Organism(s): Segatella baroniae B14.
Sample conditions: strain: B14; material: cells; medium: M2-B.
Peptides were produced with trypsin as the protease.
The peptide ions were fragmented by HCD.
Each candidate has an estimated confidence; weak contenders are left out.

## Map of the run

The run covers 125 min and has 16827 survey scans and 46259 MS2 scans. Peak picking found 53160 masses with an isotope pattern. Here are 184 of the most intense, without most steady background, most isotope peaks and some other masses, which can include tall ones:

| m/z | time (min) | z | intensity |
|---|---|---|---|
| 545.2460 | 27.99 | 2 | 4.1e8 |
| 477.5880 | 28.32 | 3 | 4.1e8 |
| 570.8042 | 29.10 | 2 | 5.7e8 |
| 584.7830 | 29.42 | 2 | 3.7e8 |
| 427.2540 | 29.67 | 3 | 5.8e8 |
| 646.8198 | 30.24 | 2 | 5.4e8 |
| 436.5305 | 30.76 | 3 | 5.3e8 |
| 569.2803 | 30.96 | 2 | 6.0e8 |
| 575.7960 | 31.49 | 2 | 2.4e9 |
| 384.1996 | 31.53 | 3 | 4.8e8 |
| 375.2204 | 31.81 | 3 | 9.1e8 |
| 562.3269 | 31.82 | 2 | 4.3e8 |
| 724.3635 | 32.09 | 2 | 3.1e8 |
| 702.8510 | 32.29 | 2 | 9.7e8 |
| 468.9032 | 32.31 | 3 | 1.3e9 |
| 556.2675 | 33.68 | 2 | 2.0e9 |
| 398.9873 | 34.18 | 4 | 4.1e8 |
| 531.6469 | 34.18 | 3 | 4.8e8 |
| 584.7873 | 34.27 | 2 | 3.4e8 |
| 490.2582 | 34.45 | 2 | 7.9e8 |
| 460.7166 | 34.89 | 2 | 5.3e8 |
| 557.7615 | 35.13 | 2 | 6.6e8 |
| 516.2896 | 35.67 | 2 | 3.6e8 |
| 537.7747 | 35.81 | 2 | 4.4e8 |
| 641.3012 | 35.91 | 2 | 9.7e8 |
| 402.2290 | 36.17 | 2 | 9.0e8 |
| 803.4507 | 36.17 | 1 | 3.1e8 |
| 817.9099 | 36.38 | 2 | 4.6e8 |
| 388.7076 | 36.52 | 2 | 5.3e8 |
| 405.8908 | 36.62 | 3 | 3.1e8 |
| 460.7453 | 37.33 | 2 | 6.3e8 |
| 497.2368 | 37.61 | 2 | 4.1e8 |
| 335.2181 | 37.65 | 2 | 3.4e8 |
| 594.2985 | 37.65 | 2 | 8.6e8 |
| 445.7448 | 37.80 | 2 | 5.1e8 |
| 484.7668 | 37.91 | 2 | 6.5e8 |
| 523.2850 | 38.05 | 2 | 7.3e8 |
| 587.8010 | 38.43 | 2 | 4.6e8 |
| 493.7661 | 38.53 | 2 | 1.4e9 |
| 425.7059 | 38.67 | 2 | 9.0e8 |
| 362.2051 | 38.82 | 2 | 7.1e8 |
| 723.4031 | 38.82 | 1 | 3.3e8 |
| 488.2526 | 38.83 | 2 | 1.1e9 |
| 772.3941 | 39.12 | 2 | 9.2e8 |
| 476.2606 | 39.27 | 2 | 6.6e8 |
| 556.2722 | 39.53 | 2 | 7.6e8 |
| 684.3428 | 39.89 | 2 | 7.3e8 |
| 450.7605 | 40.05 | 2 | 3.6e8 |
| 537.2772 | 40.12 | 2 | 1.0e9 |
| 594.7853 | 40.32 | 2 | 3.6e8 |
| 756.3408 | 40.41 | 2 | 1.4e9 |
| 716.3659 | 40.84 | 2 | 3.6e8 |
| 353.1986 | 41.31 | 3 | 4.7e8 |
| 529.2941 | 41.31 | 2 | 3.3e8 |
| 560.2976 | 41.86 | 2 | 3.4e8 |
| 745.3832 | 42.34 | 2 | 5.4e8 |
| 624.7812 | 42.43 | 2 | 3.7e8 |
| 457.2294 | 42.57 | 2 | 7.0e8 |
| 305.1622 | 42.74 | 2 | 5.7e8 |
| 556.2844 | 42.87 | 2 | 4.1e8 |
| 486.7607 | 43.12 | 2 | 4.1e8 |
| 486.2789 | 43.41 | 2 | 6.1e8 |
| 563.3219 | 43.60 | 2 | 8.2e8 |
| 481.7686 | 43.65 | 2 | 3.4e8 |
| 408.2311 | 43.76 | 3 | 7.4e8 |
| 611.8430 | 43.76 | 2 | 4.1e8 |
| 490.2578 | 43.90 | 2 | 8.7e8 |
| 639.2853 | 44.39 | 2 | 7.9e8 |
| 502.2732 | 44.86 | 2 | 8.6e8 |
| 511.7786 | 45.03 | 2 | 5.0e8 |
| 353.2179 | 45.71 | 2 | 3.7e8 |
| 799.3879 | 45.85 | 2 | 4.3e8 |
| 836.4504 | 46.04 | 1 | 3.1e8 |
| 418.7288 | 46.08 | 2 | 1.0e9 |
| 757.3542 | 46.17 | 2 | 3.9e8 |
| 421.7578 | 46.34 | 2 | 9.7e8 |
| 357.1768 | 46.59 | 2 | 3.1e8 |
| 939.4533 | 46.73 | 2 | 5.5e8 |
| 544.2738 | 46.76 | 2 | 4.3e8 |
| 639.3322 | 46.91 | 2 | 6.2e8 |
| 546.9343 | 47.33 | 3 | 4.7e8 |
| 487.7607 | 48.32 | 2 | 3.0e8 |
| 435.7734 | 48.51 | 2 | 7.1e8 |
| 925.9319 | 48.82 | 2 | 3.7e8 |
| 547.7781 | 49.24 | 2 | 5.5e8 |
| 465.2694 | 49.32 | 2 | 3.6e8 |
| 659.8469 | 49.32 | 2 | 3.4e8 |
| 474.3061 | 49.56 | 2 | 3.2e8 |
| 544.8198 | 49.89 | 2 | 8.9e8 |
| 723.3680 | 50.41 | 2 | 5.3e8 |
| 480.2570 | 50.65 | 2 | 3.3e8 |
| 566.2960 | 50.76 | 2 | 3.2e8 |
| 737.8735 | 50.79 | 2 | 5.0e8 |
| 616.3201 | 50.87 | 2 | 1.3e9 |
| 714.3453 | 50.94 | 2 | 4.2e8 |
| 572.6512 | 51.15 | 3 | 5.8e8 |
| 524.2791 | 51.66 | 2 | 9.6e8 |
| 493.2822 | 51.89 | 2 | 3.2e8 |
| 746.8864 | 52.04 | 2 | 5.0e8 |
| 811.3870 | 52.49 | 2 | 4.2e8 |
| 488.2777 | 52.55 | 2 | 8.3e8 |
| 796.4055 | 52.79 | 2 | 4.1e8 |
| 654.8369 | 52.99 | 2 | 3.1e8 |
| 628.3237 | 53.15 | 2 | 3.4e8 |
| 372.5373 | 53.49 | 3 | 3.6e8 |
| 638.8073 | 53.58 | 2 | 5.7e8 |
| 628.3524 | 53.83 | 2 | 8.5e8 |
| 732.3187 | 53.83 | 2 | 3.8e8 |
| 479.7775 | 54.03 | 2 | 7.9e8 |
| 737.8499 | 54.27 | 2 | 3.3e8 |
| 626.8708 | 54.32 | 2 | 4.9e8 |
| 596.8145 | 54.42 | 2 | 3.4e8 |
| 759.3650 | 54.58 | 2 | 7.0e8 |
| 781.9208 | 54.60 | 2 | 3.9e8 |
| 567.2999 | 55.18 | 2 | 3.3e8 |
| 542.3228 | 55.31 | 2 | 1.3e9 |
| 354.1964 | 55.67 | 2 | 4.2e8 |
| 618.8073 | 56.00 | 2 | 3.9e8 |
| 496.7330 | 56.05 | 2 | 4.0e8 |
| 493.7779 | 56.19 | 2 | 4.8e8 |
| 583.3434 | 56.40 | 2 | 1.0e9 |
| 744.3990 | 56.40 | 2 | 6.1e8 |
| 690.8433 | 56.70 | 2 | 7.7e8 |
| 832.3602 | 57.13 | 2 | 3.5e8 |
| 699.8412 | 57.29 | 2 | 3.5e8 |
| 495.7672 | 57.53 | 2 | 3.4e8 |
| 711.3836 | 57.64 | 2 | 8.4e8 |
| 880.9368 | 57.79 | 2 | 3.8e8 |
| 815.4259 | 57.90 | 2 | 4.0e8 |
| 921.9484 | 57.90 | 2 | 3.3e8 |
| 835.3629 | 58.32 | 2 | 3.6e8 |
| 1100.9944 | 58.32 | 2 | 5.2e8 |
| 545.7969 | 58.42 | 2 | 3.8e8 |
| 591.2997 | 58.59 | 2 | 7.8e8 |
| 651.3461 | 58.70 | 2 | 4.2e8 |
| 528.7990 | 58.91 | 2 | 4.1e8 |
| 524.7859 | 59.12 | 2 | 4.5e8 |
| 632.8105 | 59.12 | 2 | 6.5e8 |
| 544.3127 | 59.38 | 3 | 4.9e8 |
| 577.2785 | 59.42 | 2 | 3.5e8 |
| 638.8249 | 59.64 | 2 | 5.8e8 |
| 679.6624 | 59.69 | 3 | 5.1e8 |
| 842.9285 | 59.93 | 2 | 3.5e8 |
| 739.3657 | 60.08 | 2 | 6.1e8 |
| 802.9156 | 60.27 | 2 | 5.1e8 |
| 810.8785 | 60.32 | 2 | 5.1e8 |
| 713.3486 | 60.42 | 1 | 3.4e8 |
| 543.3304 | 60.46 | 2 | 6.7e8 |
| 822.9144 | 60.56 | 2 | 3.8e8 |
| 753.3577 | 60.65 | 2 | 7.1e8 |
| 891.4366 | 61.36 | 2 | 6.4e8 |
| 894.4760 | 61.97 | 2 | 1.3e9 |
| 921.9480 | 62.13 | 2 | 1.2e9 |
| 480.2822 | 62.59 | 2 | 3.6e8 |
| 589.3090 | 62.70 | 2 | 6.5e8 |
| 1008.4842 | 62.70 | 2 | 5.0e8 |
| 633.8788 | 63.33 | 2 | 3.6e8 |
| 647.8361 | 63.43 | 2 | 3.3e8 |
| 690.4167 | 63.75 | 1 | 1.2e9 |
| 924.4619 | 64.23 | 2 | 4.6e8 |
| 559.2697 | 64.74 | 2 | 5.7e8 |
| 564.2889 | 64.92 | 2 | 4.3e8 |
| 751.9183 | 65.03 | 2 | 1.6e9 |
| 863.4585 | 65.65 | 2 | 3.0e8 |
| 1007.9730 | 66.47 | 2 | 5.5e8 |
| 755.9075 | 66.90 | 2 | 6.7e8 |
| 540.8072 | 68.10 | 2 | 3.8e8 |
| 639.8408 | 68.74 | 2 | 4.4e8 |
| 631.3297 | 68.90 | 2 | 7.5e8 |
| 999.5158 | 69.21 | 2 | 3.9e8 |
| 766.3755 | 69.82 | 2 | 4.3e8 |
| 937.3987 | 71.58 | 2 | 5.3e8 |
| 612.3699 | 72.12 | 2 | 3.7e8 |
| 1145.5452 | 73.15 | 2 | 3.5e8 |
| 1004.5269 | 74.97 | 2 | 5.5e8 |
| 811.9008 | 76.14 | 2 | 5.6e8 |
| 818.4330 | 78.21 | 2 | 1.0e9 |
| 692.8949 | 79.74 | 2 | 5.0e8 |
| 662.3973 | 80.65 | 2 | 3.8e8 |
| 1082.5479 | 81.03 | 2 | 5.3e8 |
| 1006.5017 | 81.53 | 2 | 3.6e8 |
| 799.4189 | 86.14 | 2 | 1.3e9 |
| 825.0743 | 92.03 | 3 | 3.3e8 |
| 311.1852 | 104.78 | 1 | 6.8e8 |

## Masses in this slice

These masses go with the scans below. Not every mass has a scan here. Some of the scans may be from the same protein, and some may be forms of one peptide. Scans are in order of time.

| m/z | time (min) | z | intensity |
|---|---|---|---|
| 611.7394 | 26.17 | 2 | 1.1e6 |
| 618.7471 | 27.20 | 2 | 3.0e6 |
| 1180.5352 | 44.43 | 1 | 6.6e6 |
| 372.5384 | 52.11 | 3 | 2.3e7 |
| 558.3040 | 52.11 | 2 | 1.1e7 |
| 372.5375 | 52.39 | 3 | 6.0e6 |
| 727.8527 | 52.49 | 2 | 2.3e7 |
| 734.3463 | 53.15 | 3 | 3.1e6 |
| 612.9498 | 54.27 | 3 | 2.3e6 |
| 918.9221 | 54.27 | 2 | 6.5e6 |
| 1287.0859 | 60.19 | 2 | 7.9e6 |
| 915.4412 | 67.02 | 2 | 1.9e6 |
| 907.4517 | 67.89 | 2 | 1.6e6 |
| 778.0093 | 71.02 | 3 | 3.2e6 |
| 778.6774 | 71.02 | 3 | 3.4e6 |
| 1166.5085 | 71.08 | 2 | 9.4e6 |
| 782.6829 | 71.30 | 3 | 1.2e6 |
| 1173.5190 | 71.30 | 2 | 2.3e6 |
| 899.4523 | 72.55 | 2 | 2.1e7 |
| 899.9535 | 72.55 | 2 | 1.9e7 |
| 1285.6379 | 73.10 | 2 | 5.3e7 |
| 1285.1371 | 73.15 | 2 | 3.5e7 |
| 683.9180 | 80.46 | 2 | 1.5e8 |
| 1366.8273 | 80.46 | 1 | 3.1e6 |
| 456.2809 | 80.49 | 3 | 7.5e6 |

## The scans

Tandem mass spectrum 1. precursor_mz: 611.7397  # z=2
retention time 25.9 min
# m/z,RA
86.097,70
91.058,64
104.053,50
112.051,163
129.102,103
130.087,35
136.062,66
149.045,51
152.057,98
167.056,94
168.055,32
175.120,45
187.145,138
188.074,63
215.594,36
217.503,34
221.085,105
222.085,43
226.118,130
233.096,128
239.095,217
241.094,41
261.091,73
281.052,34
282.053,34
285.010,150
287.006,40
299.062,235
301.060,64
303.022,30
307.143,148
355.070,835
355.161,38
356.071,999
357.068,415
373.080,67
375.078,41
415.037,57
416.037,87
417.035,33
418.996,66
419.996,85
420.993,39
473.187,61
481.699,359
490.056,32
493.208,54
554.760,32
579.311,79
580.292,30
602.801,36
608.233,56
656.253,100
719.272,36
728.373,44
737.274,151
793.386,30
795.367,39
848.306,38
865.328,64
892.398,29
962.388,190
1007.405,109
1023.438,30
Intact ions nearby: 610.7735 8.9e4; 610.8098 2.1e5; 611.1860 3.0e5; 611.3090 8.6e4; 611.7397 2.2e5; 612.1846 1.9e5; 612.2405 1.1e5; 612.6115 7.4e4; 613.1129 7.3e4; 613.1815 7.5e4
What each peak is:
y2: 307.143
y4: 493.208
y5: 608.233
y6: 737.274
y7: 865.328
y8: 962.388
y8^2: 481.699
b2: 261.091
y1-H2O: 129.102
y1-NH3: 130.087
y6-H2O: 719.272
y7-NH3: 848.306
y8-NH3^2: 473.187
a2: 233.096
internal EPQ: 355.161
internal PQEDAD: 656.253
imm(M): 104.053
What it could be: {"MEPQEDADC[+57.0215]K": "high, 99%"}
From: Sialic acid-specific 9-O-acetylesterase (PBR_0354, D8DY05, Segatella baroniae)

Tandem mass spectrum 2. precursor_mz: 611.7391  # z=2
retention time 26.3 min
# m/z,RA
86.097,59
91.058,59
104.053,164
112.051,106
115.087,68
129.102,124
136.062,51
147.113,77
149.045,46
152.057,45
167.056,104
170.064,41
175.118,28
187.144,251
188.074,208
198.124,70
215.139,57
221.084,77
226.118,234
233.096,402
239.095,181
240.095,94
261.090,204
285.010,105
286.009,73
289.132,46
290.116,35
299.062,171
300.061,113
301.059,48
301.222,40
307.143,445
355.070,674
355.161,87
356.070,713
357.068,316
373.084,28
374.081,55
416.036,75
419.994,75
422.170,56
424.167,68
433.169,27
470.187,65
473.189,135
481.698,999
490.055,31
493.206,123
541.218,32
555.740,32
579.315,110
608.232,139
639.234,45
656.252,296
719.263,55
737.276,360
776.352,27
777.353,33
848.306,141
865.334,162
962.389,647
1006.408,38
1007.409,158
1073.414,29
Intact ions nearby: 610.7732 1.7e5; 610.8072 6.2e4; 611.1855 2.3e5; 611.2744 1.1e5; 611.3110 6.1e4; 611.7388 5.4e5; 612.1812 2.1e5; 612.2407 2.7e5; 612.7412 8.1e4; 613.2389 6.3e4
The same precursor as scan 1 and at about the same time. Recurring here: that scan's b2, y2, y4, y5, y6, y7, y8 and y8^2.
What each peak is:
y1: 147.113
y2: 307.143
y3: 422.170
y4: 493.206
y5: 608.232
y6: 737.276
y7: 865.334
y7^2: 433.169
y8: 962.389
y8^2: 481.698
b2: 261.090
y1-H2O: 129.102
y2-H2O: 289.132
y2-NH3: 290.116
y6-H2O: 719.263
y7-NH3: 848.306
y7-H2O^2: 424.167
y8-NH3^2: 473.189
y9-H2O: 1073.414
a2: 233.096
internal PQ-CO: 198.124
internal PQ: 226.118
internal EPQ: 355.161
internal PQED: 470.187
internal PQEDAD: 656.252
imm(M): 104.053
What it could be: {"MEPQEDADC[+57.0215]K": "high, 99%"}
From: Sialic acid-specific 9-O-acetylesterase (PBR_0354, D8DY05, Segatella baroniae)

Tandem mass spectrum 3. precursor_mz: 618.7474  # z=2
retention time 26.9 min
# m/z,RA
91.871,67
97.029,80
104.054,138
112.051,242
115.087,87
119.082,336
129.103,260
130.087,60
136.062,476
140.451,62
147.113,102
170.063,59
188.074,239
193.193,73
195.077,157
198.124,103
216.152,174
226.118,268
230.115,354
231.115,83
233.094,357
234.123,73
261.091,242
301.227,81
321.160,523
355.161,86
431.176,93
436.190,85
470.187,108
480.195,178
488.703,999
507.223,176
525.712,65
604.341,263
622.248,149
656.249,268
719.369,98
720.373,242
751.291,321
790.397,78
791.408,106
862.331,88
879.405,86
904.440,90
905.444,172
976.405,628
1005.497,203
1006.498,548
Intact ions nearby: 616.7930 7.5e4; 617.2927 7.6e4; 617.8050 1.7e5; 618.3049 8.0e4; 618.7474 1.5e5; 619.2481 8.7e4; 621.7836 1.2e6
Compared with scan 1, this peptide measures about 14.02 Da heavier. The peaks in common include scan 1's b2. Moved by the same mass: scan 1's y2 to 321.160, y4 to 507.223, y5 to 622.248, y6 to 751.291, y8 to 976.405.
What each peak is:
y1: 147.113
y2: 321.160
y3: 436.190
y4: 507.223
y5: 622.248
y6: 751.291
y8: 976.405
y8^2: 488.703
b2: 261.091
y1-H2O: 129.103
y1-NH3: 130.087
y7-NH3: 862.331
y7-H2O^2: 431.176
y8-NH3^2: 480.195
a2: 233.094
internal PQ-CO: 198.124
internal PQ: 226.118
internal EPQ: 355.161
internal PQED: 470.187
internal PQEDAD: 656.249
imm(M): 104.054
What it could be: {"MEPQEDADC[+71.0371]K": "fairly high, 90%"}
From: Sialic acid-specific 9-O-acetylesterase (PBR_0354, D8DY05, Segatella baroniae)

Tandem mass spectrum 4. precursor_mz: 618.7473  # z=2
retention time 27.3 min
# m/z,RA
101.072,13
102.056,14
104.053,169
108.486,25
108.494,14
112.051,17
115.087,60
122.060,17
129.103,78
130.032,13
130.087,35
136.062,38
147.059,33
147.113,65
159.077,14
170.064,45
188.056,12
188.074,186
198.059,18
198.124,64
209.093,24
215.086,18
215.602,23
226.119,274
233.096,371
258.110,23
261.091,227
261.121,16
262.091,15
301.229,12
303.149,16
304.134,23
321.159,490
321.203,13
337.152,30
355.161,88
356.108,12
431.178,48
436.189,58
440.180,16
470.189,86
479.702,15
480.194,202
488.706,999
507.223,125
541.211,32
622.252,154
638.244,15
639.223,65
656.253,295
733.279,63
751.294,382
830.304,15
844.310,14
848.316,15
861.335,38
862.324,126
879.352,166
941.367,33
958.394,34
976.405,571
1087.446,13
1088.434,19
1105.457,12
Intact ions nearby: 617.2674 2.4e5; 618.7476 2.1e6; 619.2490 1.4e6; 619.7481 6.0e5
Same precursor as scan 3 and at about the same time. Shared peaks include that scan's y1, y2, y3, y4, y5, y6, y8 and y8^2.
What each peak is:
y1: 147.113
y2: 321.159
y3: 436.189
y4: 507.223
y5: 622.252
y6: 751.294
y7: 879.352
y7^2: 440.180
y8: 976.405
y8^2: 488.706
y9: 1105.457
b2: 261.091
y1-H2O: 129.103
y1-NH3: 130.087
y2-H2O: 303.149
y2-NH3: 304.134
y6-H2O: 733.279
y7-H2O: 861.335
y7-NH3: 862.324
y7-H2O^2: 431.178
y8-H2O: 958.394
y8-H2O^2: 479.702
y8-NH3^2: 480.194
y9-H2O: 1087.446
a2: 233.096
internal PQ-CO: 198.124
internal PQ: 226.119
internal QE: 258.110
internal EPQ-H2O: 337.152
internal EPQ: 355.161
internal PQED: 470.189
internal PQEDAD: 656.253
imm(Q): 101.072
imm(E): 102.056
imm(M): 104.053
What it could be: {"MEPQEDADC[+71.0371]K": "fairly high, 90%"}
From: Sialic acid-specific 9-O-acetylesterase (PBR_0354, D8DY05, Segatella baroniae)

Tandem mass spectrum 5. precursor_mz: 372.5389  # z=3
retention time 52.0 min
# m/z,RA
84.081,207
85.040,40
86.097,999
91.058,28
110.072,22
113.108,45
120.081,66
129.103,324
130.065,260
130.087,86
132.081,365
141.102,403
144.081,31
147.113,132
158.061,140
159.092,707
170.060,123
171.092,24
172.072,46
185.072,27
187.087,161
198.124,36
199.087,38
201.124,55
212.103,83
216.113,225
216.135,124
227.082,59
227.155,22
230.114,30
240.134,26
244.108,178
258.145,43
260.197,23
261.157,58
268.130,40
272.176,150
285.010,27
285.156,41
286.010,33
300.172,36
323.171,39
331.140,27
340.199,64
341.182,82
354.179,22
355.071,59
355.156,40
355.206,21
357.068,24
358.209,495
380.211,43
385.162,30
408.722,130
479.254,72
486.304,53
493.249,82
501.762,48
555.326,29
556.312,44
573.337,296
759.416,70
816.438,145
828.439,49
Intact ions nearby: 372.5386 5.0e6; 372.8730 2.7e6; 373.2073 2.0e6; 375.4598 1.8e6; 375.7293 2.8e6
What each peak is:
y1: 147.113
y2: 261.157
y3: 358.209
y4: 486.304
y5: 573.337
y6: 759.416
y6^2: 380.211
y7: 816.438
y7^2: 408.722
y8^2: 501.762
b2: 300.172
y1-H2O: 129.103
y1-NH3: 130.087
y3-H2O: 340.199
y3-NH3: 341.182
y5-H2O: 555.326
y5-NH3: 556.312
y8-NH3^2: 493.249
a2: 272.176
internal SK-H2O: 198.124
internal PN: 212.103
internal WG-CO: 216.113
internal SK: 216.135
internal WG: 244.108
internal GWS: 331.140
imm(K-NH3): 84.081
imm(L/I): 86.097
imm(W): 159.092
What it could be: {"LWGWSKPNK": "high, 99%"}
From: Sialic acid-specific 9-O-acetylesterase (PBR_0354, D8DY05, Segatella baroniae)

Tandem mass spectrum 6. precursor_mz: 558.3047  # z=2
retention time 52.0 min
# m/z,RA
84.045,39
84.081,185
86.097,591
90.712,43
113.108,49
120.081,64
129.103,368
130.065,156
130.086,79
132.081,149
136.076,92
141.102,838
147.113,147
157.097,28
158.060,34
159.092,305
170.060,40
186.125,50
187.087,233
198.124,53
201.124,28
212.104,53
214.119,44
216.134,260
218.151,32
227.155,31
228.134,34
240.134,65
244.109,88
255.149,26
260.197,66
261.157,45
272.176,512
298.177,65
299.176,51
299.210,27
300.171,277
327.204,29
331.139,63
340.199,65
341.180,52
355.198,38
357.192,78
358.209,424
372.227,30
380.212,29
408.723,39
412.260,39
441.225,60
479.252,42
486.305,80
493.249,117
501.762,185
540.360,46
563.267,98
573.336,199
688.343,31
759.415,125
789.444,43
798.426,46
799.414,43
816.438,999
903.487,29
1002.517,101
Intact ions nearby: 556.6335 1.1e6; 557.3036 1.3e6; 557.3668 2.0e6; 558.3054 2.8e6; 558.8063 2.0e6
Same neutral mass as scan 5, at another charge and at about the same time. The peaks in common include that scan's y3, y4, y5, y6, y6^2, y7, y7^2 and y8^2.
What each peak is:
y1: 147.113
y2: 261.157
y3: 358.209
y4: 486.305
y5: 573.336
y6: 759.415
y6^2: 380.212
y7: 816.438
y7^2: 408.723
y8: 1002.517
y8^2: 501.762
b2: 300.171
b3: 357.192
y1-H2O: 129.103
y1-NH3: 130.086
y3-H2O: 340.199
y3-NH3: 341.180
y7-H2O: 798.426
y7-NH3: 799.414
y8-NH3^2: 493.249
a2: 272.176
internal SK-H2O: 198.124
internal PN: 212.104
internal SK: 216.134
internal WG: 244.109
internal GWS: 331.139
imm(K-NH3): 84.081
imm(L/I): 86.097
imm(W): 159.092
What it could be: {"LWGWSKPNK": "high, 99%"}
From: Sialic acid-specific 9-O-acetylesterase (PBR_0354, D8DY05, Segatella baroniae)

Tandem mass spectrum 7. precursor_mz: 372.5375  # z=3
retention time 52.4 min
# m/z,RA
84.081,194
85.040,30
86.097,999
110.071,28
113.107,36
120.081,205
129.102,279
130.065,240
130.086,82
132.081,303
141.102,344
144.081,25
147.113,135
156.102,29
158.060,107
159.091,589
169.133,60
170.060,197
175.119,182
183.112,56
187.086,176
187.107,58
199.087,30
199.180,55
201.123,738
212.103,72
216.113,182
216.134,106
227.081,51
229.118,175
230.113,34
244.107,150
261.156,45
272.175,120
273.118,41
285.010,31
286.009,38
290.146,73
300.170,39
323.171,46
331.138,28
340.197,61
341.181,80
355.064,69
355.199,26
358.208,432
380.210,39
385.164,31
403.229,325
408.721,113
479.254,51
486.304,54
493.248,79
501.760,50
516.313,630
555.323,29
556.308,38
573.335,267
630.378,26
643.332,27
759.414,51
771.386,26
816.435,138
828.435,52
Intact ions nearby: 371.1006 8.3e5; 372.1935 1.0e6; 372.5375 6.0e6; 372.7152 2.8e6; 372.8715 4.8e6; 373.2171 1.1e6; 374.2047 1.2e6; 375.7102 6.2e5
Same neutral mass as scan 6, at another charge and at about the same time. Shared peaks include that scan's y3, y4, y5, y6, y6^2, y7, y7^2 and y8^2.
What each peak is:
y1: 147.113
y2: 261.156
y3: 358.208
y4: 486.304
y5: 573.335
y6: 759.414
y6^2: 380.210
y7: 816.435
y7^2: 408.721
y8^2: 501.760
b2: 300.170
y1-H2O: 129.102
y1-NH3: 130.086
y3-H2O: 340.197
y3-NH3: 341.181
y5-H2O: 555.323
y5-NH3: 556.308
y8-NH3^2: 493.248
a2: 272.175
internal GWS: 331.138
imm(K-NH3): 84.081
imm(L/I): 86.097
imm(W): 159.091
What it could be: {"LWGWSKPNK": "high, 99%"}
From: Sialic acid-specific 9-O-acetylesterase (PBR_0354, D8DY05, Segatella baroniae)

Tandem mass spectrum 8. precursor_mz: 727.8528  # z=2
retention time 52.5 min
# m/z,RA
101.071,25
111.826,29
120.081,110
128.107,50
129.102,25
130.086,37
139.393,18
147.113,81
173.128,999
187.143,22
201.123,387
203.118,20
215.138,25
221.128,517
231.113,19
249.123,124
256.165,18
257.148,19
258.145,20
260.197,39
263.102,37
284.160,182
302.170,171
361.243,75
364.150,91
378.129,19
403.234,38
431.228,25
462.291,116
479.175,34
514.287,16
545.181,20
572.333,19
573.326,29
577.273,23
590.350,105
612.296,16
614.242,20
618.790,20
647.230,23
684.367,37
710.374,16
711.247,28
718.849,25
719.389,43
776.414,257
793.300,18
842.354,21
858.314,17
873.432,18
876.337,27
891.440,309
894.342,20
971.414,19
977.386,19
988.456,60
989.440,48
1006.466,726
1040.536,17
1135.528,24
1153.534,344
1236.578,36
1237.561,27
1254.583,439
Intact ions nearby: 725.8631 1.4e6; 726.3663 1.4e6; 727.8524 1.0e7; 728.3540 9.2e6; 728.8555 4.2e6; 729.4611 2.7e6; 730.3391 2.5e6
What each peak is:
y1: 147.113
y2: 260.197
y3: 361.243
y4: 462.291
y5: 590.350
y6: 719.389
y7: 776.414
y8: 891.440
y9: 1006.466
y10: 1153.534
y10^2: 577.273
y11: 1254.583
b2: 201.123
b3: 302.170
y1-H2O: 129.102
y1-NH3: 130.086
y5-NH3: 573.326
y8-H2O: 873.432
y9-H2O: 988.456
y9-NH3: 989.440
y10-H2O: 1135.528
y11-H2O: 1236.578
y11-NH3: 1237.561
y11-H2O^2: 618.790
b3-H2O: 284.160
b4-H2O: 431.228
a2: 173.128
precursor-H2O^2: 718.849
internal IT-CO: 187.143
internal IT: 215.138
internal TF-CO: 221.128
internal TF-H2O: 231.113
internal TF: 249.123
internal FD: 263.102
internal TFD: 364.150
internal FDD: 378.129
internal TFDD: 479.175
imm(Q): 101.071
imm(F): 120.081
What it could be: {"SITFDDGEQTTIK": "high, 99%"}
From: Sialic acid-specific 9-O-acetylesterase (PBR_0354, D8DY05, Segatella baroniae)

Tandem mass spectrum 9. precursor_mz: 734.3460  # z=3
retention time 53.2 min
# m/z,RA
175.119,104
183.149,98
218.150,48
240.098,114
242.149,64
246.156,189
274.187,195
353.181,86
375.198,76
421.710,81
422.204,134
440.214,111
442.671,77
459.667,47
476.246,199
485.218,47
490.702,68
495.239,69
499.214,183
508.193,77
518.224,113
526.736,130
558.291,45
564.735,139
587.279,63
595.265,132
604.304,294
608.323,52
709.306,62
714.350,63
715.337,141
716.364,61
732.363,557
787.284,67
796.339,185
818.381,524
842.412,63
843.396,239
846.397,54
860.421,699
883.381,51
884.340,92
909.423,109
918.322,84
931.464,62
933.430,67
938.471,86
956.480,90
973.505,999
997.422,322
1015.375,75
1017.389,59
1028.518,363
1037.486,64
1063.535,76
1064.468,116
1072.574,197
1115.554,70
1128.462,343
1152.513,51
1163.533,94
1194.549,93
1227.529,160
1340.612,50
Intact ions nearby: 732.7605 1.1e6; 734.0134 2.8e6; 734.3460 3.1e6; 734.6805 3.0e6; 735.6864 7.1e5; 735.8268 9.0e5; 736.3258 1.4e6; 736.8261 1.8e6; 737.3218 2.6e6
What each peak is:
y1: 175.119
y2: 246.156
y3: 375.198
y4: 476.246
y5: 604.304
y6: 732.363
y7: 860.421
y8: 973.505
y9: 1072.574
b4: 495.239
b5: 608.323
b7: 883.381
b8: 997.422
b8^2: 499.214
b9: 1128.462
b9^2: 564.735
b10: 1227.529
b11: 1340.612
y5-NH3: 587.279
y6-H2O: 714.350
y6-NH3: 715.337
y7-H2O: 842.412
y7-NH3: 843.396
y7-H2O^2: 421.710
y7-NH3^2: 422.204
y8-NH3: 956.480
b8-CH4SO: 933.430
b8-NH3^2: 490.702
b9-CH4SO: 1064.468
b10-CH4SO: 1163.533
a2: 183.149
internal LQ: 242.149
What it could be: {"LPHM[+15.9949]IC[+57.0215]DNMVLQQQTEAR with an M+1 precursor": "fairly high, 90%"}
From: Sialic acid-specific 9-O-acetylesterase (PBR_0354, D8DY05, Segatella baroniae)

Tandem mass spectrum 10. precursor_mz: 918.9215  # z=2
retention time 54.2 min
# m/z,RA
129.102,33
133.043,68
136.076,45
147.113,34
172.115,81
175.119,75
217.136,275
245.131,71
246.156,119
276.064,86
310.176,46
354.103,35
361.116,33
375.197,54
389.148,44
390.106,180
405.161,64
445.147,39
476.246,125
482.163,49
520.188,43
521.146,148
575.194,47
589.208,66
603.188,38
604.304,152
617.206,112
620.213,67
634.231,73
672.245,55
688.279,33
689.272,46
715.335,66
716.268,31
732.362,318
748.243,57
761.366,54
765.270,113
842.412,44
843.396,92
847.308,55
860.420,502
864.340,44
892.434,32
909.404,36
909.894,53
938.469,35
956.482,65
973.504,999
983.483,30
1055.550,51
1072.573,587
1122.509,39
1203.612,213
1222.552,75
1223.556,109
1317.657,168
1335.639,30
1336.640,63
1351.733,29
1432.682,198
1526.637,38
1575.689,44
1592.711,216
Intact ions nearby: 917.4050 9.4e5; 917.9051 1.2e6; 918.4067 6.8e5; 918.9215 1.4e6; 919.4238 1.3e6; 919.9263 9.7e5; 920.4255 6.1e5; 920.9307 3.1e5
What each peak is:
y1: 175.119
y2: 246.156
y3: 375.197
y4: 476.246
y5: 604.304
y6: 732.362
y7: 860.420
y8: 973.504
y9: 1072.573
y10: 1203.612
y11: 1317.657
y12: 1432.682
y13: 1592.711
b2: 245.131
b3: 405.161
b4: 520.188
b5: 634.231
b6: 765.270
b7: 864.340
y6-NH3: 715.335
y7-H2O: 842.412
y7-NH3: 843.396
y8-NH3: 956.482
y9-NH3: 1055.550
y13-NH3: 1575.689
b5-NH3: 617.206
b6-NH3: 748.243
b7-NH3: 847.308
a2: 217.136
internal C[+57.0215]D: 276.064
internal DNM: 361.116
internal IC[+57.0215]D: 389.148
internal C[+57.0215]DN: 390.106
internal C[+57.0215]DNM: 521.146
imm(C(cam)): 133.043
What it could be: {"MIC[+57.0215]DNMVLQQQTEAR": "high, 99%"}
From: Sialic acid-specific 9-O-acetylesterase (PBR_0354, D8DY05, Segatella baroniae)

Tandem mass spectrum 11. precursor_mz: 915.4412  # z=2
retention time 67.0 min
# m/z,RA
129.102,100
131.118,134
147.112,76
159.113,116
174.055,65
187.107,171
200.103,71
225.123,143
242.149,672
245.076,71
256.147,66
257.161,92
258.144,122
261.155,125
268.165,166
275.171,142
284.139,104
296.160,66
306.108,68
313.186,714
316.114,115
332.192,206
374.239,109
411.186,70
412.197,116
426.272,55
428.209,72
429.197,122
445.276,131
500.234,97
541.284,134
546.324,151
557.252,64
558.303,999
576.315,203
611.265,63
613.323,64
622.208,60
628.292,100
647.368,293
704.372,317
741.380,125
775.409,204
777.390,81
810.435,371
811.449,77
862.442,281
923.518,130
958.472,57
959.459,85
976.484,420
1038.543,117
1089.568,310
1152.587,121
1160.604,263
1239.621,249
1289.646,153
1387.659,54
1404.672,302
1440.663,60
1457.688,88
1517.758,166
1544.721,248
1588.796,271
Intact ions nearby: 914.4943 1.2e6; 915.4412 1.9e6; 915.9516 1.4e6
What each peak is:
y1: 147.112
y2: 261.155
y3: 332.192
y4: 445.276
y5: 546.324
y6: 647.368
y7: 810.435
y8: 923.518
y9: 1038.543
y10: 1152.587
y11: 1239.621
y12: 1457.688
y13: 1544.721
b2: 187.107
y1-H2O: 129.102
y12-NH3: 1440.663
b3-H2O: 268.165
a2: 159.113
What it could be: {"VSVSW[+31.9898]SNDIYTTLANK": "fairly high, 90%"}
From: Sialic acid-specific 9-O-acetylesterase (PBR_0354, D8DY05, Segatella baroniae)

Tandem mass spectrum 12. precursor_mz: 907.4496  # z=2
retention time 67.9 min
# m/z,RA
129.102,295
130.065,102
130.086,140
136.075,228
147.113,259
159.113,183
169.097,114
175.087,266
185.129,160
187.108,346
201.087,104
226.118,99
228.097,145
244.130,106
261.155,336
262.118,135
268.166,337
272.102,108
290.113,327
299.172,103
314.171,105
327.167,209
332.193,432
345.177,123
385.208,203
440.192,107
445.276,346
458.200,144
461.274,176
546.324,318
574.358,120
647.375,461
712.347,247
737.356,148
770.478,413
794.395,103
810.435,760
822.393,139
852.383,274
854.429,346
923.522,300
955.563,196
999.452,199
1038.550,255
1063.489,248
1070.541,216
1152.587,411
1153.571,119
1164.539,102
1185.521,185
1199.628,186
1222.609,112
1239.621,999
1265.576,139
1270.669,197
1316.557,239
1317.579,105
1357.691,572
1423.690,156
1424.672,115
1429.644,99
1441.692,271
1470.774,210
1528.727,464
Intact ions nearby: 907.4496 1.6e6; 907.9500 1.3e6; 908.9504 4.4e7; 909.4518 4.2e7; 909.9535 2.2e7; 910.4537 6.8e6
Against scan 11, this peptide measures about 15.98 Da lighter. Recurring here: that scan's y4, y5, y6, y7, y8, y9, y10 and y11. Moved by the same mass: that scan's y12 to 1441.692, y13 to 1528.727.
What each peak is:
y1: 147.113
y2: 261.155
y3: 332.193
y4: 445.276
y5: 546.324
y6: 647.375
y7: 810.435
y8: 923.522
y9: 1038.550
y10: 1152.587
y11: 1239.621
y12: 1441.692
y13: 1528.727
b2: 187.108
y1-H2O: 129.102
y1-NH3: 130.086
y2-NH3: 244.130
y12-H2O: 1423.690
y12-NH3: 1424.672
y12-H2O^2: 712.347
b2-H2O: 169.097
b3-H2O: 268.166
a2: 159.113
internal LA: 185.129
internal SW[+15.9949]-CO: 262.118
internal SW[+15.9949]-H2O: 272.102
internal SW[+15.9949]: 290.113
internal LAN: 299.172
imm(Y): 136.075
What it could be: {"VSVSW[+15.9949]SNDIYTTLANK": "fairly high, 90%"}
From: Sialic acid-specific 9-O-acetylesterase (PBR_0354, D8DY05, Segatella baroniae)

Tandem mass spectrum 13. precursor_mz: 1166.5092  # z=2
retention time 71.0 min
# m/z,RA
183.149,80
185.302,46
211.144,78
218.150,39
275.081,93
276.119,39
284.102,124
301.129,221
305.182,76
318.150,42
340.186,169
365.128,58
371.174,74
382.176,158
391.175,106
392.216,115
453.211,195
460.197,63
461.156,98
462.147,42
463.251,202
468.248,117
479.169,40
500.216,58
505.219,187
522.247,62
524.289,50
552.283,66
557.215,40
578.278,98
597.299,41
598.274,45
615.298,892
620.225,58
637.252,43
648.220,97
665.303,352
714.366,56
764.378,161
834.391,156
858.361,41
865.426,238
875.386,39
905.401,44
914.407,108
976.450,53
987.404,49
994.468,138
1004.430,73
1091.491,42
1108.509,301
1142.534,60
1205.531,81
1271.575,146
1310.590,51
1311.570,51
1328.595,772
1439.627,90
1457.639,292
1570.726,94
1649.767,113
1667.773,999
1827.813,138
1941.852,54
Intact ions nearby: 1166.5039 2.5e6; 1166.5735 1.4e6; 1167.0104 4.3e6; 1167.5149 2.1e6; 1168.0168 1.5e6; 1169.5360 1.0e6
What each peak is:
y2: 218.150
y3: 305.182
y4: 392.216
y5: 463.251
y6: 578.278
y7: 665.303
y8: 764.378
y9: 865.426
y10: 994.468
y11: 1108.509
y12: 1271.575
y13: 1328.595
y14: 1457.639
y15: 1570.726
y16: 1667.773
y16^2: 834.391
y17: 1827.813
y17^2: 914.407
y18: 1941.852
b3: 391.175
b4: 505.219
b7: 875.386
b8: 1004.430
y10-H2O: 976.450
y11-NH3: 1091.491
y13-H2O: 1310.590
y13-NH3: 1311.570
y14-H2O: 1439.627
y16-H2O: 1649.767
y17-H2O^2: 905.401
b5-NH3: 648.220
b7-NH3: 858.361
b8-NH3: 987.404
internal PL-CO: 183.149
internal PL: 211.144
internal NC[+57.0215]: 275.081
internal WN: 301.129
internal PLE: 340.186
internal C[+57.0215]PL: 371.174
internal C[+57.0215]PLE: 500.216
What it could be: {"GFWNC[+57.0215]PLEGYNETVSDASSAK": "high, 99%"}
From: Sialic acid-specific 9-O-acetylesterase (PBR_0354, D8DY05, Segatella baroniae)

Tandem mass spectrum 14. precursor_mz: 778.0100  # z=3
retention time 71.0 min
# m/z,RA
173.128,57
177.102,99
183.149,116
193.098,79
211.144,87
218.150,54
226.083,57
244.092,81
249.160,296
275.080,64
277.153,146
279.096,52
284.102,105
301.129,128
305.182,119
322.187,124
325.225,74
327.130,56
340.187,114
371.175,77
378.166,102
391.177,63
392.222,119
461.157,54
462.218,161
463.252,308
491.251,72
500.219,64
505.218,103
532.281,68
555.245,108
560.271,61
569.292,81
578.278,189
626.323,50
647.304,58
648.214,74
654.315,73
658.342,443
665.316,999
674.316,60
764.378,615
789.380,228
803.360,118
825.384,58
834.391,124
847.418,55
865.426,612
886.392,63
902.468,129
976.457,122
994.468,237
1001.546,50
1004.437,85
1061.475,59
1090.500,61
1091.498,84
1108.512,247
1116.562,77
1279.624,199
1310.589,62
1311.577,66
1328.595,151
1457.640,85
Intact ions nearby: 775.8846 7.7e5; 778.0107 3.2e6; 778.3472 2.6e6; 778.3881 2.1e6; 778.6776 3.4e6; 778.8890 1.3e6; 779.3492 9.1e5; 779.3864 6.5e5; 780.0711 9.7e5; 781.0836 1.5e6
The same neutral mass as scan 13, at another charge and at about the same time. Recurring here: that scan's y7, y8, y9, y10, y11, y13, y14 and y16^2.
What each peak is:
y2: 218.150
y3: 305.182
y5: 463.252
y6: 578.278
y7: 665.316
y8: 764.378
y9: 865.426
y10: 994.468
y11: 1108.512
y13: 1328.595
y14: 1457.640
y16^2: 834.391
b3: 391.177
b4: 505.218
b8: 1004.437
y6-H2O: 560.271
y7-H2O: 647.304
y9-H2O: 847.418
y10-H2O: 976.457
y11-H2O: 1090.500
y13-H2O: 1310.589
y13-NH3: 1311.577
y16-H2O^2: 825.384
a2: 177.102
internal PL-CO: 183.149
internal PL: 211.144
internal NE-H2O: 226.083
internal NE: 244.092
internal NC[+57.0215]: 275.080
internal WN: 301.129
internal PLE: 340.187
internal C[+57.0215]PL: 371.175
internal WNC[+57.0215]: 461.157
internal C[+57.0215]PLE: 500.219
internal PLEGYN: 674.316
What it could be: {"GFWNC[+57.0215]PLEGYNETVSDASSAK": "high, 99%"}
From: Sialic acid-specific 9-O-acetylesterase (PBR_0354, D8DY05, Segatella baroniae)

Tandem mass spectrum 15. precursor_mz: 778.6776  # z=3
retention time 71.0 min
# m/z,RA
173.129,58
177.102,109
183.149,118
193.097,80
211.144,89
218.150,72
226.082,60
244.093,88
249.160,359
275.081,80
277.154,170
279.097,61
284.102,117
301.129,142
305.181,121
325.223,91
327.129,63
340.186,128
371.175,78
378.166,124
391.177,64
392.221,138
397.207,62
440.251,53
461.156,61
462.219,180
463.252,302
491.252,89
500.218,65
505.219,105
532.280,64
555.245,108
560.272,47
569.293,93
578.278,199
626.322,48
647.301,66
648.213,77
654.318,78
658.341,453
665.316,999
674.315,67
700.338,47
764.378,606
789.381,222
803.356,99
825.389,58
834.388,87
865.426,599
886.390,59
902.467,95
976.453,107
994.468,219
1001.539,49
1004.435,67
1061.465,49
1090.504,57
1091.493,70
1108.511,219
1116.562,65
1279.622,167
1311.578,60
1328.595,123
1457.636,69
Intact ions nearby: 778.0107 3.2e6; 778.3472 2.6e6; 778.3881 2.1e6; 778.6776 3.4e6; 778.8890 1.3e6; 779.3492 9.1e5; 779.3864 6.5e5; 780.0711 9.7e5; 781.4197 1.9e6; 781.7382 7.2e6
What each peak is:
y2: 218.150
y3: 305.181
y5: 463.252
y6: 578.278
y7: 665.316
y8: 764.378
y9: 865.426
y10: 994.468
y11: 1108.511
y13: 1328.595
y14: 1457.636
y16^2: 834.388
b3: 391.177
b4: 505.219
b8: 1004.435
y6-H2O: 560.272
y7-H2O: 647.301
y10-H2O: 976.453
y11-H2O: 1090.504
y11-NH3: 1091.493
y13-NH3: 1311.578
y16-H2O^2: 825.389
a2: 177.102
internal PL-CO: 183.149
internal PL: 211.144
internal NE-H2O: 226.082
internal NE: 244.093
internal NC[+57.0215]: 275.081
internal WN: 301.129
internal PLE: 340.186
internal C[+57.0215]PL: 371.175
internal PLEG: 397.207
internal C[+57.0215]PLE: 500.218
internal PLEGYN: 674.315
What it could be: {"GFWNC[+57.0215]PLEGYNETVSDASSAK with an M+2 precursor": "high, 99%"}
From: Sialic acid-specific 9-O-acetylesterase (PBR_0354, D8DY05, Segatella baroniae)

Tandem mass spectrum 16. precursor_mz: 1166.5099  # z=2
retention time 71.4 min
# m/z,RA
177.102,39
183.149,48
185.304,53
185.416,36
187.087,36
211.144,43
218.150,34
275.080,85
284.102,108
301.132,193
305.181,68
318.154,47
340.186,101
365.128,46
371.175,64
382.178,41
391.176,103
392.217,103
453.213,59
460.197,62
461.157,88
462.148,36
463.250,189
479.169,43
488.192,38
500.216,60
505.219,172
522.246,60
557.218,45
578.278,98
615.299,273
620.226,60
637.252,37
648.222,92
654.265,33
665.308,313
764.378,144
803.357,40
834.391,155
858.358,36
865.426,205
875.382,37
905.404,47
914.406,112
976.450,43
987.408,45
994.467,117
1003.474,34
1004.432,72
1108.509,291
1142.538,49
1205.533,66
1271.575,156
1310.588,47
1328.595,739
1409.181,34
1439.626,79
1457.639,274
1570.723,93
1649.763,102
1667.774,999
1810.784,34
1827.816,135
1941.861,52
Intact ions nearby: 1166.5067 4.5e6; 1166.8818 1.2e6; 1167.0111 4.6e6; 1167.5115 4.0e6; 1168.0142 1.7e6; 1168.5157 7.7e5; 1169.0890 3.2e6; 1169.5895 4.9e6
Same precursor as scan 13 and at about the same time. Shared peaks include that scan's y13, y14, y15, y16, y16^2, y17, y17^2 and y18.
What each peak is:
y2: 218.150
y3: 305.181
y4: 392.217
y5: 463.250
y6: 578.278
y7: 665.308
y8: 764.378
y9: 865.426
y10: 994.467
y11: 1108.509
y12: 1271.575
y13: 1328.595
y14: 1457.639
y15: 1570.723
y16: 1667.774
y16^2: 834.391
y17: 1827.816
y17^2: 914.406
y18: 1941.861
b3: 391.176
b4: 505.219
b7: 875.382
b8: 1004.432
y10-H2O: 976.450
y13-H2O: 1310.588
y14-H2O: 1439.626
y16-H2O: 1649.763
y17-NH3: 1810.784
y17-H2O^2: 905.404
b2-H2O: 187.087
b4-NH3: 488.192
b5-NH3: 648.222
b7-NH3: 858.358
b8-NH3: 987.408
a2: 177.102
internal PL-CO: 183.149
internal PL: 211.144
internal NC[+57.0215]: 275.080
internal PLE: 340.186
internal C[+57.0215]PL: 371.175
internal WNC[+57.0215]: 461.157
internal C[+57.0215]PLE: 500.216
What it could be: {"GFWNC[+57.0215]PLEGYNETVSDASSAK": "high, 99%"}
From: Sialic acid-specific 9-O-acetylesterase (PBR_0354, D8DY05, Segatella baroniae)

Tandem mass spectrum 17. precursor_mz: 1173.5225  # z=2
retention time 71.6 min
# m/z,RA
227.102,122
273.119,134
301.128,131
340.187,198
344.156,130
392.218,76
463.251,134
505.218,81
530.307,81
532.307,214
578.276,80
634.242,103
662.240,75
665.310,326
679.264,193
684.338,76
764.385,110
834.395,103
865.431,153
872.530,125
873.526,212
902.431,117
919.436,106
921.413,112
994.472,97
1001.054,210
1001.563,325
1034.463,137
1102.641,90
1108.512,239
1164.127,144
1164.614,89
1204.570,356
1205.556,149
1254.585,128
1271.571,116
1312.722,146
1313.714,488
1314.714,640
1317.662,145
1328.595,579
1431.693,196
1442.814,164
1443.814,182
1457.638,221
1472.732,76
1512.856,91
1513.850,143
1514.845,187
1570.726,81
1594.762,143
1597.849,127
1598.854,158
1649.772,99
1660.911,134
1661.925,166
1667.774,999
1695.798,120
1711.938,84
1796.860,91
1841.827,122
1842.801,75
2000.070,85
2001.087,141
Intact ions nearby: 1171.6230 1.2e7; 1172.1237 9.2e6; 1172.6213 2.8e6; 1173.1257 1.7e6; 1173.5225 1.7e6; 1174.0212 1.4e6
Compared with scan 14, the neutral mass is about 14.02 Da heavier. The peaks in common include scan 14's y7, y8, y9, y10, y11, y13, y14 and y16^2.
What each peak is:
y4: 392.218
y5: 463.251
y6: 578.276
y7: 665.310
y8: 764.385
y9: 865.431
y10: 994.472
y11: 1108.512
y12: 1271.571
y13: 1328.595
y14: 1457.638
y15: 1570.726
y16: 1667.774
y16^2: 834.395
y17: 1841.827
y17^2: 921.413
b4: 505.218
b5: 679.264
y16-H2O: 1649.772
b5-NH3: 662.240
internal PLE: 340.187
What it could be: {"GFWNC[+71.0371]PLEGYNETVSDASSAK": "fairly high, 90%"}
From: Sialic acid-specific 9-O-acetylesterase (PBR_0354, D8DY05, Segatella baroniae)

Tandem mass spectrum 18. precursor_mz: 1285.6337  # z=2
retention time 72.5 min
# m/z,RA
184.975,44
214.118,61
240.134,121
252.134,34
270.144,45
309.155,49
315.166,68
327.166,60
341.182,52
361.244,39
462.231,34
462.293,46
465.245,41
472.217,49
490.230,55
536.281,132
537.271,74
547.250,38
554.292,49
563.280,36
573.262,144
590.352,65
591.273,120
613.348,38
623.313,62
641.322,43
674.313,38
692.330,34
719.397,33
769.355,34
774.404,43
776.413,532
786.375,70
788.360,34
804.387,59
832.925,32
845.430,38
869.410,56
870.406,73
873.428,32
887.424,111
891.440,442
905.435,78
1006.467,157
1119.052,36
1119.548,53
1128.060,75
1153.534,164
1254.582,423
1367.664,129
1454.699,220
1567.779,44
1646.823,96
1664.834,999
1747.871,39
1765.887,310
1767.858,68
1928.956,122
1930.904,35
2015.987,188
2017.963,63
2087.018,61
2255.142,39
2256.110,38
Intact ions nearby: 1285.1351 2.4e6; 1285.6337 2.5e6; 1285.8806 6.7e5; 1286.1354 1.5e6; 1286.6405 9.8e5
What each peak is:
y3: 361.244
y4: 462.293
y5: 590.352
y6: 719.397
y7: 776.413
y8: 891.440
y9: 1006.467
y10: 1153.534
y11: 1254.582
y12: 1367.664
y13: 1454.699
y14: 1567.779
y15: 1664.834
y15^2: 832.925
y16: 1765.887
y17: 1928.956
y18: 2015.987
y19: 2087.018
y21^2: 1128.060
b2: 214.118
b3: 315.166
b6: 554.292
b7: 641.322
b8: 804.387
b9: 905.435
y8-H2O: 873.428
y15-H2O: 1646.823
y16-H2O: 1747.871
y21-H2O^2: 1119.052
y21-NH3^2: 1119.548
b5-H2O: 465.245
b6-H2O: 536.281
b6-NH3: 537.271
b7-H2O: 623.313
b8-H2O: 786.375
b9-H2O: 887.424
internal PAA: 240.134
internal TPA-H2O: 252.134
internal TPA: 270.144
internal PAAS: 327.166
internal TPAA: 341.182
internal PAASY: 490.230
internal PAASYT: 591.273
What it could be: {"VNTPAASYTPLSITFDDGEQTTIK with an M+1 precursor": "high, 99%"}
From: Sialic acid-specific 9-O-acetylesterase (PBR_0354, D8DY05, Segatella baroniae)

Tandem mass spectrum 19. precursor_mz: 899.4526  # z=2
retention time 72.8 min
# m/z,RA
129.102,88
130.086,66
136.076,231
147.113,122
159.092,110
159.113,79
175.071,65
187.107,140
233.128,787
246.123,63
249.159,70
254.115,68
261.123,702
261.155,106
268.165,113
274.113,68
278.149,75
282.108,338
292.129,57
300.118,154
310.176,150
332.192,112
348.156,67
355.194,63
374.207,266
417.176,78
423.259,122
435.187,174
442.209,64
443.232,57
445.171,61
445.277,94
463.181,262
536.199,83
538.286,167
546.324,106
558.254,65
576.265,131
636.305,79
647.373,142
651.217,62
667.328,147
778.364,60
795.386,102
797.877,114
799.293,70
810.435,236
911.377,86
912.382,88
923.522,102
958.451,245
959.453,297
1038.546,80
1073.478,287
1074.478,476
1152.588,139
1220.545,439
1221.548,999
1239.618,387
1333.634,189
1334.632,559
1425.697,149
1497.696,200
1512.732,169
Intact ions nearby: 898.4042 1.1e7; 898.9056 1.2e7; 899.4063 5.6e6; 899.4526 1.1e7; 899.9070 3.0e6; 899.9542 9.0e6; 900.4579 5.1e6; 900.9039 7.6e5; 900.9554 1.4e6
Relative to scan 12, the neutral mass is about 15.99 Da lighter. Shared peaks include that scan's y4, y5, y6, y7, y8, y9, y10 and y11. Moved by the same mass: scan 12's y12 to 1425.697, y13 to 1512.732.
What each peak is:
y1: 147.113
y2: 261.155
y3: 332.192
y4: 445.277
y5: 546.324
y6: 647.373
y7: 810.435
y8: 923.522
y9: 1038.546
y10: 1152.588
y11: 1239.618
y12: 1425.697
y13: 1512.732
b2: 187.107
y1-H2O: 129.102
y1-NH3: 130.086
b3-H2O: 268.165
b4-H2O: 355.194
a2: 159.113
imm(Y): 136.076
imm(W): 159.092
What it could be: {"VSVSWSNDIYTTLANK": "high, 99%"}
From: Sialic acid-specific 9-O-acetylesterase (PBR_0354, D8DY05, Segatella baroniae)

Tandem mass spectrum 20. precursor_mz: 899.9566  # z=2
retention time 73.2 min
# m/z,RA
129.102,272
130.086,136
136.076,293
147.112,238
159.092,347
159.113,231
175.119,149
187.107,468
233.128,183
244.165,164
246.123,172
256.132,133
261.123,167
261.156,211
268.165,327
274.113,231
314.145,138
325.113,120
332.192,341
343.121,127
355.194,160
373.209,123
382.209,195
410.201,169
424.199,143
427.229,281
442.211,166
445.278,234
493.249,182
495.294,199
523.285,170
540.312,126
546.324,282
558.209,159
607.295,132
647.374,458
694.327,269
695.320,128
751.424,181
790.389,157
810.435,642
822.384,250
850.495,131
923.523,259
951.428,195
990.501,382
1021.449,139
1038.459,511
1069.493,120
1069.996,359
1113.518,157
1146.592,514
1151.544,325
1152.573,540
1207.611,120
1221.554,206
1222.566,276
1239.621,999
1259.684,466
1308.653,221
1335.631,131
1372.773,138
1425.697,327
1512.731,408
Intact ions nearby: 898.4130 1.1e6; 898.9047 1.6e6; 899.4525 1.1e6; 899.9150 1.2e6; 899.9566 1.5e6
What each peak is:
y1: 147.112
y2: 261.156
y3: 332.192
y4: 445.278
y5: 546.324
y6: 647.374
y7: 810.435
y8: 923.523
y11: 1239.621
y12: 1425.697
y13: 1512.731
b2: 187.107
b4: 373.209
b10: 1151.544
y1-H2O: 129.102
y1-NH3: 130.086
b3-H2O: 268.165
b4-H2O: 355.194
b12-H2O: 1335.631
a2: 159.113
imm(Y): 136.076
imm(W): 159.092
What it could be: {"VSVSWSNDIYTTLANK with an M+1 precursor": "high, 99%"}
From: Sialic acid-specific 9-O-acetylesterase (PBR_0354, D8DY05, Segatella baroniae)

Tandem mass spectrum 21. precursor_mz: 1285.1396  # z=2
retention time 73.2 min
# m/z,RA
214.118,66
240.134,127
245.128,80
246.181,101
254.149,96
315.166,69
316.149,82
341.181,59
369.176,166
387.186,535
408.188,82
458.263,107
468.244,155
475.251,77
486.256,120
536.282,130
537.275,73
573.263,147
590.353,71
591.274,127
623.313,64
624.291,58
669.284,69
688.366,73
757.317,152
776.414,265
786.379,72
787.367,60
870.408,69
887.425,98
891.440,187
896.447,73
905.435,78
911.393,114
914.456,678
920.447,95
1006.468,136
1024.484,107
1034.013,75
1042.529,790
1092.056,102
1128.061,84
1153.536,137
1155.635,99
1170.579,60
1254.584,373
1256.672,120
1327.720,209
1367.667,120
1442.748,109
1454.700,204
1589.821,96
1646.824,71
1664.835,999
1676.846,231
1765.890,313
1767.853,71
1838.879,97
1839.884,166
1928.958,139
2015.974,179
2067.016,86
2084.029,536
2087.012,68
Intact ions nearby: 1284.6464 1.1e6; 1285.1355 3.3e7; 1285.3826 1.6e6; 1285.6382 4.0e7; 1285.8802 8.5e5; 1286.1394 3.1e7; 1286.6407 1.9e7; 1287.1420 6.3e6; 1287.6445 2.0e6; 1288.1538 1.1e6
Against scan 8, this peptide measures about 1114.57 Da heavier. Recurring here: that scan's y5, y7, y8, y9, y10 and y11.
What each peak is:
y5: 590.353
y7: 776.414
y8: 891.440
y9: 1006.468
y10: 1153.536
y11: 1254.584
y12: 1367.667
y13: 1454.700
y15: 1664.835
y16: 1765.890
y17: 1928.958
y18: 2015.974
y19: 2087.012
y21^2: 1128.061
b2: 214.118
b3: 315.166
b9: 905.435
y15-H2O: 1646.824
b6-H2O: 536.282
b7-H2O: 623.313
b8-H2O: 786.379
b8-NH3: 787.367
b9-H2O: 887.425
internal PAA: 240.134
internal TPAA: 341.181
internal PAASYT: 591.274
What it could be: {"VNTPAASYTPLSITFDDGEQTTIK": "high, 99%"}
From: Sialic acid-specific 9-O-acetylesterase (PBR_0354, D8DY05, Segatella baroniae)
Likely also present: ATVDVPFYSFDATIKPENVNDVK/2 at m/z 1285.14, with y2 246.181, b4 387.186, y4 475.251, b5 486.256, y6 688.366, y8 914.456, y10 1155.635, y12 1327.720, y13 1442.748, y14 1589.821, y15 1676.846, y18 2084.029

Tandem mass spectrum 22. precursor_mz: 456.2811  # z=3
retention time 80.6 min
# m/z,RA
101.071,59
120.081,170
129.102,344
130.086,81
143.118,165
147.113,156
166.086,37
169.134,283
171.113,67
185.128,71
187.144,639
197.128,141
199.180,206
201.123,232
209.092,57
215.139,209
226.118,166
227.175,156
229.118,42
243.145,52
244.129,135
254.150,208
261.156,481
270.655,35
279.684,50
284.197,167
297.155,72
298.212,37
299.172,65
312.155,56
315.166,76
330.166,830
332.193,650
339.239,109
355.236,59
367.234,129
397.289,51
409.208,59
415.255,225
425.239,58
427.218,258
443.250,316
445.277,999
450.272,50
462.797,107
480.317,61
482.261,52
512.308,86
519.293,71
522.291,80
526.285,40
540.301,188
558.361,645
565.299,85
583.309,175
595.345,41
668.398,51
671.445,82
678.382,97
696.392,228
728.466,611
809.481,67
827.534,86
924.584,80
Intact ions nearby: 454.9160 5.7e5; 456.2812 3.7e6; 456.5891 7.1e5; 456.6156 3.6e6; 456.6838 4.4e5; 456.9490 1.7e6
What each peak is:
y1: 147.113
y2: 261.156
y3: 332.193
y4: 445.277
y5: 558.361
y5^2: 279.684
y6: 671.445
y7: 728.466
y8: 827.534
y9: 924.584
y9^2: 462.797
b2: 215.139
b3: 330.166
b4: 443.250
b5: 540.301
b7: 696.392
b8: 809.481
y1-H2O: 129.102
y1-NH3: 130.086
y2-H2O: 243.145
y2-NH3: 244.129
y3-NH3: 315.166
b2-H2O: 197.128
b3-H2O: 312.155
b4-H2O: 425.239
b5-H2O: 522.291
b7-H2O: 678.382
a2: 187.144
a4: 415.255
a5: 512.308
a7: 668.398
internal GL-CO: 143.118
internal GL: 171.113
internal LA: 185.128
internal LI-CO: 199.180
internal LD-CO: 201.123
internal LI: 227.175
internal LD: 229.118
internal PVG: 254.150
internal GLI: 284.197
internal ILA: 298.212
internal LAN: 299.172
internal IPVG: 367.234
internal PVGLI: 480.317
What it could be: {"TLDIPVGLILANK": "high, 99%"}
From: Sialic acid-specific 9-O-acetylesterase (PBR_0354, D8DY05, Segatella baroniae)

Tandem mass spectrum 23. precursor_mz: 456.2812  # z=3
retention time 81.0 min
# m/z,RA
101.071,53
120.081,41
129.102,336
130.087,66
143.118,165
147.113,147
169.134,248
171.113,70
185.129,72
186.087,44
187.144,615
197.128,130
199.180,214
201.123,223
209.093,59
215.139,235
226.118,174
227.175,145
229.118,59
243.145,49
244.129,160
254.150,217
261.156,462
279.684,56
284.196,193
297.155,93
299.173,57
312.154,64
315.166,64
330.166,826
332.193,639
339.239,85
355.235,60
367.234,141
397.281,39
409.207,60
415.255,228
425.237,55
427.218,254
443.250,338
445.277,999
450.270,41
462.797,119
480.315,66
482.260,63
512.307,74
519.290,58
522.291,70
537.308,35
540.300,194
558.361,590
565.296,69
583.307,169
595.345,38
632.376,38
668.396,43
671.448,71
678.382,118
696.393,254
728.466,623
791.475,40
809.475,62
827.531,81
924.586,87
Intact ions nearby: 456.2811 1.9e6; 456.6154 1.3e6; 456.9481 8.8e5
The same precursor as scan 22 and at about the same time. Recurring here: that scan's y4, y5, y5^2, y6, y7, y8, y9 and y9^2.
What each peak is:
y1: 147.113
y2: 261.156
y3: 332.193
y4: 445.277
y5: 558.361
y5^2: 279.684
y6: 671.448
y7: 728.466
y8: 827.531
y9: 924.586
y9^2: 462.797
b2: 215.139
b3: 330.166
b4: 443.250
b5: 540.300
b7: 696.393
b8: 809.475
y1-H2O: 129.102
y1-NH3: 130.087
y2-H2O: 243.145
y2-NH3: 244.129
y3-NH3: 315.166
b2-H2O: 197.128
b3-H2O: 312.154
b4-H2O: 425.237
b5-H2O: 522.291
b7-H2O: 678.382
a2: 187.144
a4: 415.255
a5: 512.307
a7: 668.396
internal GL-CO: 143.118
internal GL: 171.113
internal LA: 185.129
internal AN: 186.087
internal LI-CO: 199.180
internal LD-CO: 201.123
internal LI: 227.175
internal LD: 229.118
internal PVG: 254.150
internal GLI: 284.196
internal LAN: 299.173
internal IPVG: 367.234
internal GLIL: 397.281
internal PVGLI: 480.315
What it could be: {"TLDIPVGLILANK": "high, 99%"}
From: Sialic acid-specific 9-O-acetylesterase (PBR_0354, D8DY05, Segatella baroniae)

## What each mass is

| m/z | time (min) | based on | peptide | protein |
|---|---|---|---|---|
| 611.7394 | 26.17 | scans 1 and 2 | MEPQEDADC[+57.0215]K | Sialic acid-specific 9-O-acetylesterase (D8DY05) |
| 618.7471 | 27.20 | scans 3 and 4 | MEPQEDADC[+71.0371]K | Sialic acid-specific 9-O-acetylesterase (D8DY05) |
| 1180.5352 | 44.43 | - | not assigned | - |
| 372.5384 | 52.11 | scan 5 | LWGWSKPNK | Sialic acid-specific 9-O-acetylesterase (D8DY05) |
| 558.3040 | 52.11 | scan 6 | LWGWSKPNK | Sialic acid-specific 9-O-acetylesterase (D8DY05) |
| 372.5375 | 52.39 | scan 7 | LWGWSKPNK | Sialic acid-specific 9-O-acetylesterase (D8DY05) |
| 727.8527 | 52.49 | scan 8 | SITFDDGEQTTIK | Sialic acid-specific 9-O-acetylesterase (D8DY05) |
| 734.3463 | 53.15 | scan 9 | LPHM[+15.9949]IC[+57.0215]DNMVLQQQTEAR with an M+1 precursor | Sialic acid-specific 9-O-acetylesterase (D8DY05) |
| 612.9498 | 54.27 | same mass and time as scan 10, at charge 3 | MIC[+57.0215]DNMVLQQQTEAR | Sialic acid-specific 9-O-acetylesterase (D8DY05) |
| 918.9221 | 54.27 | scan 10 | MIC[+57.0215]DNMVLQQQTEAR | Sialic acid-specific 9-O-acetylesterase (D8DY05) |
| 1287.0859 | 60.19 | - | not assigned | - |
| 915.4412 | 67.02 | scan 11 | VSVSW[+31.9898]SNDIYTTLANK | Sialic acid-specific 9-O-acetylesterase (D8DY05) |
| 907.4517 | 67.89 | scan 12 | VSVSW[+15.9949]SNDIYTTLANK | Sialic acid-specific 9-O-acetylesterase (D8DY05) |
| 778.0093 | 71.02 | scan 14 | GFWNC[+57.0215]PLEGYNETVSDASSAK | Sialic acid-specific 9-O-acetylesterase (D8DY05) |
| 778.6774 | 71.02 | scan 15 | GFWNC[+57.0215]PLEGYNETVSDASSAK with an M+2 precursor | Sialic acid-specific 9-O-acetylesterase (D8DY05) |
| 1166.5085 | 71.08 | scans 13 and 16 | GFWNC[+57.0215]PLEGYNETVSDASSAK | Sialic acid-specific 9-O-acetylesterase (D8DY05) |
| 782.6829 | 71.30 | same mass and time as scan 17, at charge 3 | GFWNC[+71.0371]PLEGYNETVSDASSAK | Sialic acid-specific 9-O-acetylesterase (D8DY05) |
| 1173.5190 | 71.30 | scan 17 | GFWNC[+71.0371]PLEGYNETVSDASSAK | Sialic acid-specific 9-O-acetylesterase (D8DY05) |
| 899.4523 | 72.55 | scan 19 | VSVSWSNDIYTTLANK | Sialic acid-specific 9-O-acetylesterase (D8DY05) |
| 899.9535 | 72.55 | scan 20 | VSVSWSNDIYTTLANK with an M+1 precursor | Sialic acid-specific 9-O-acetylesterase (D8DY05) |
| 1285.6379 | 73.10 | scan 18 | VNTPAASYTPLSITFDDGEQTTIK with an M+1 precursor | Sialic acid-specific 9-O-acetylesterase (D8DY05) |
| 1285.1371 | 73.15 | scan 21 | VNTPAASYTPLSITFDDGEQTTIK | Sialic acid-specific 9-O-acetylesterase (D8DY05) |
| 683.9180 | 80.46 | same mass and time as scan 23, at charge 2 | TLDIPVGLILANK | Sialic acid-specific 9-O-acetylesterase (D8DY05) |
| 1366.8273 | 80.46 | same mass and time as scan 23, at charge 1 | TLDIPVGLILANK | Sialic acid-specific 9-O-acetylesterase (D8DY05) |
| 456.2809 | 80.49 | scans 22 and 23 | TLDIPVGLILANK | Sialic acid-specific 9-O-acetylesterase (D8DY05) |

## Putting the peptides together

- Scans 1, 2, 3, 4, 5, 6, 7, 8, 9, 10, 11, 12, 13, 14, 15, 16, 17, 18, 19, 20, 21, 22 and 23: 9 peptides of Sialic acid-specific 9-O-acetylesterase (PBR_0354, D8DY05, Segatella baroniae). These scans cover residues 24-50, 54-69, 77-100, 122-142, 155-164 and 190-202 of its 485 residues.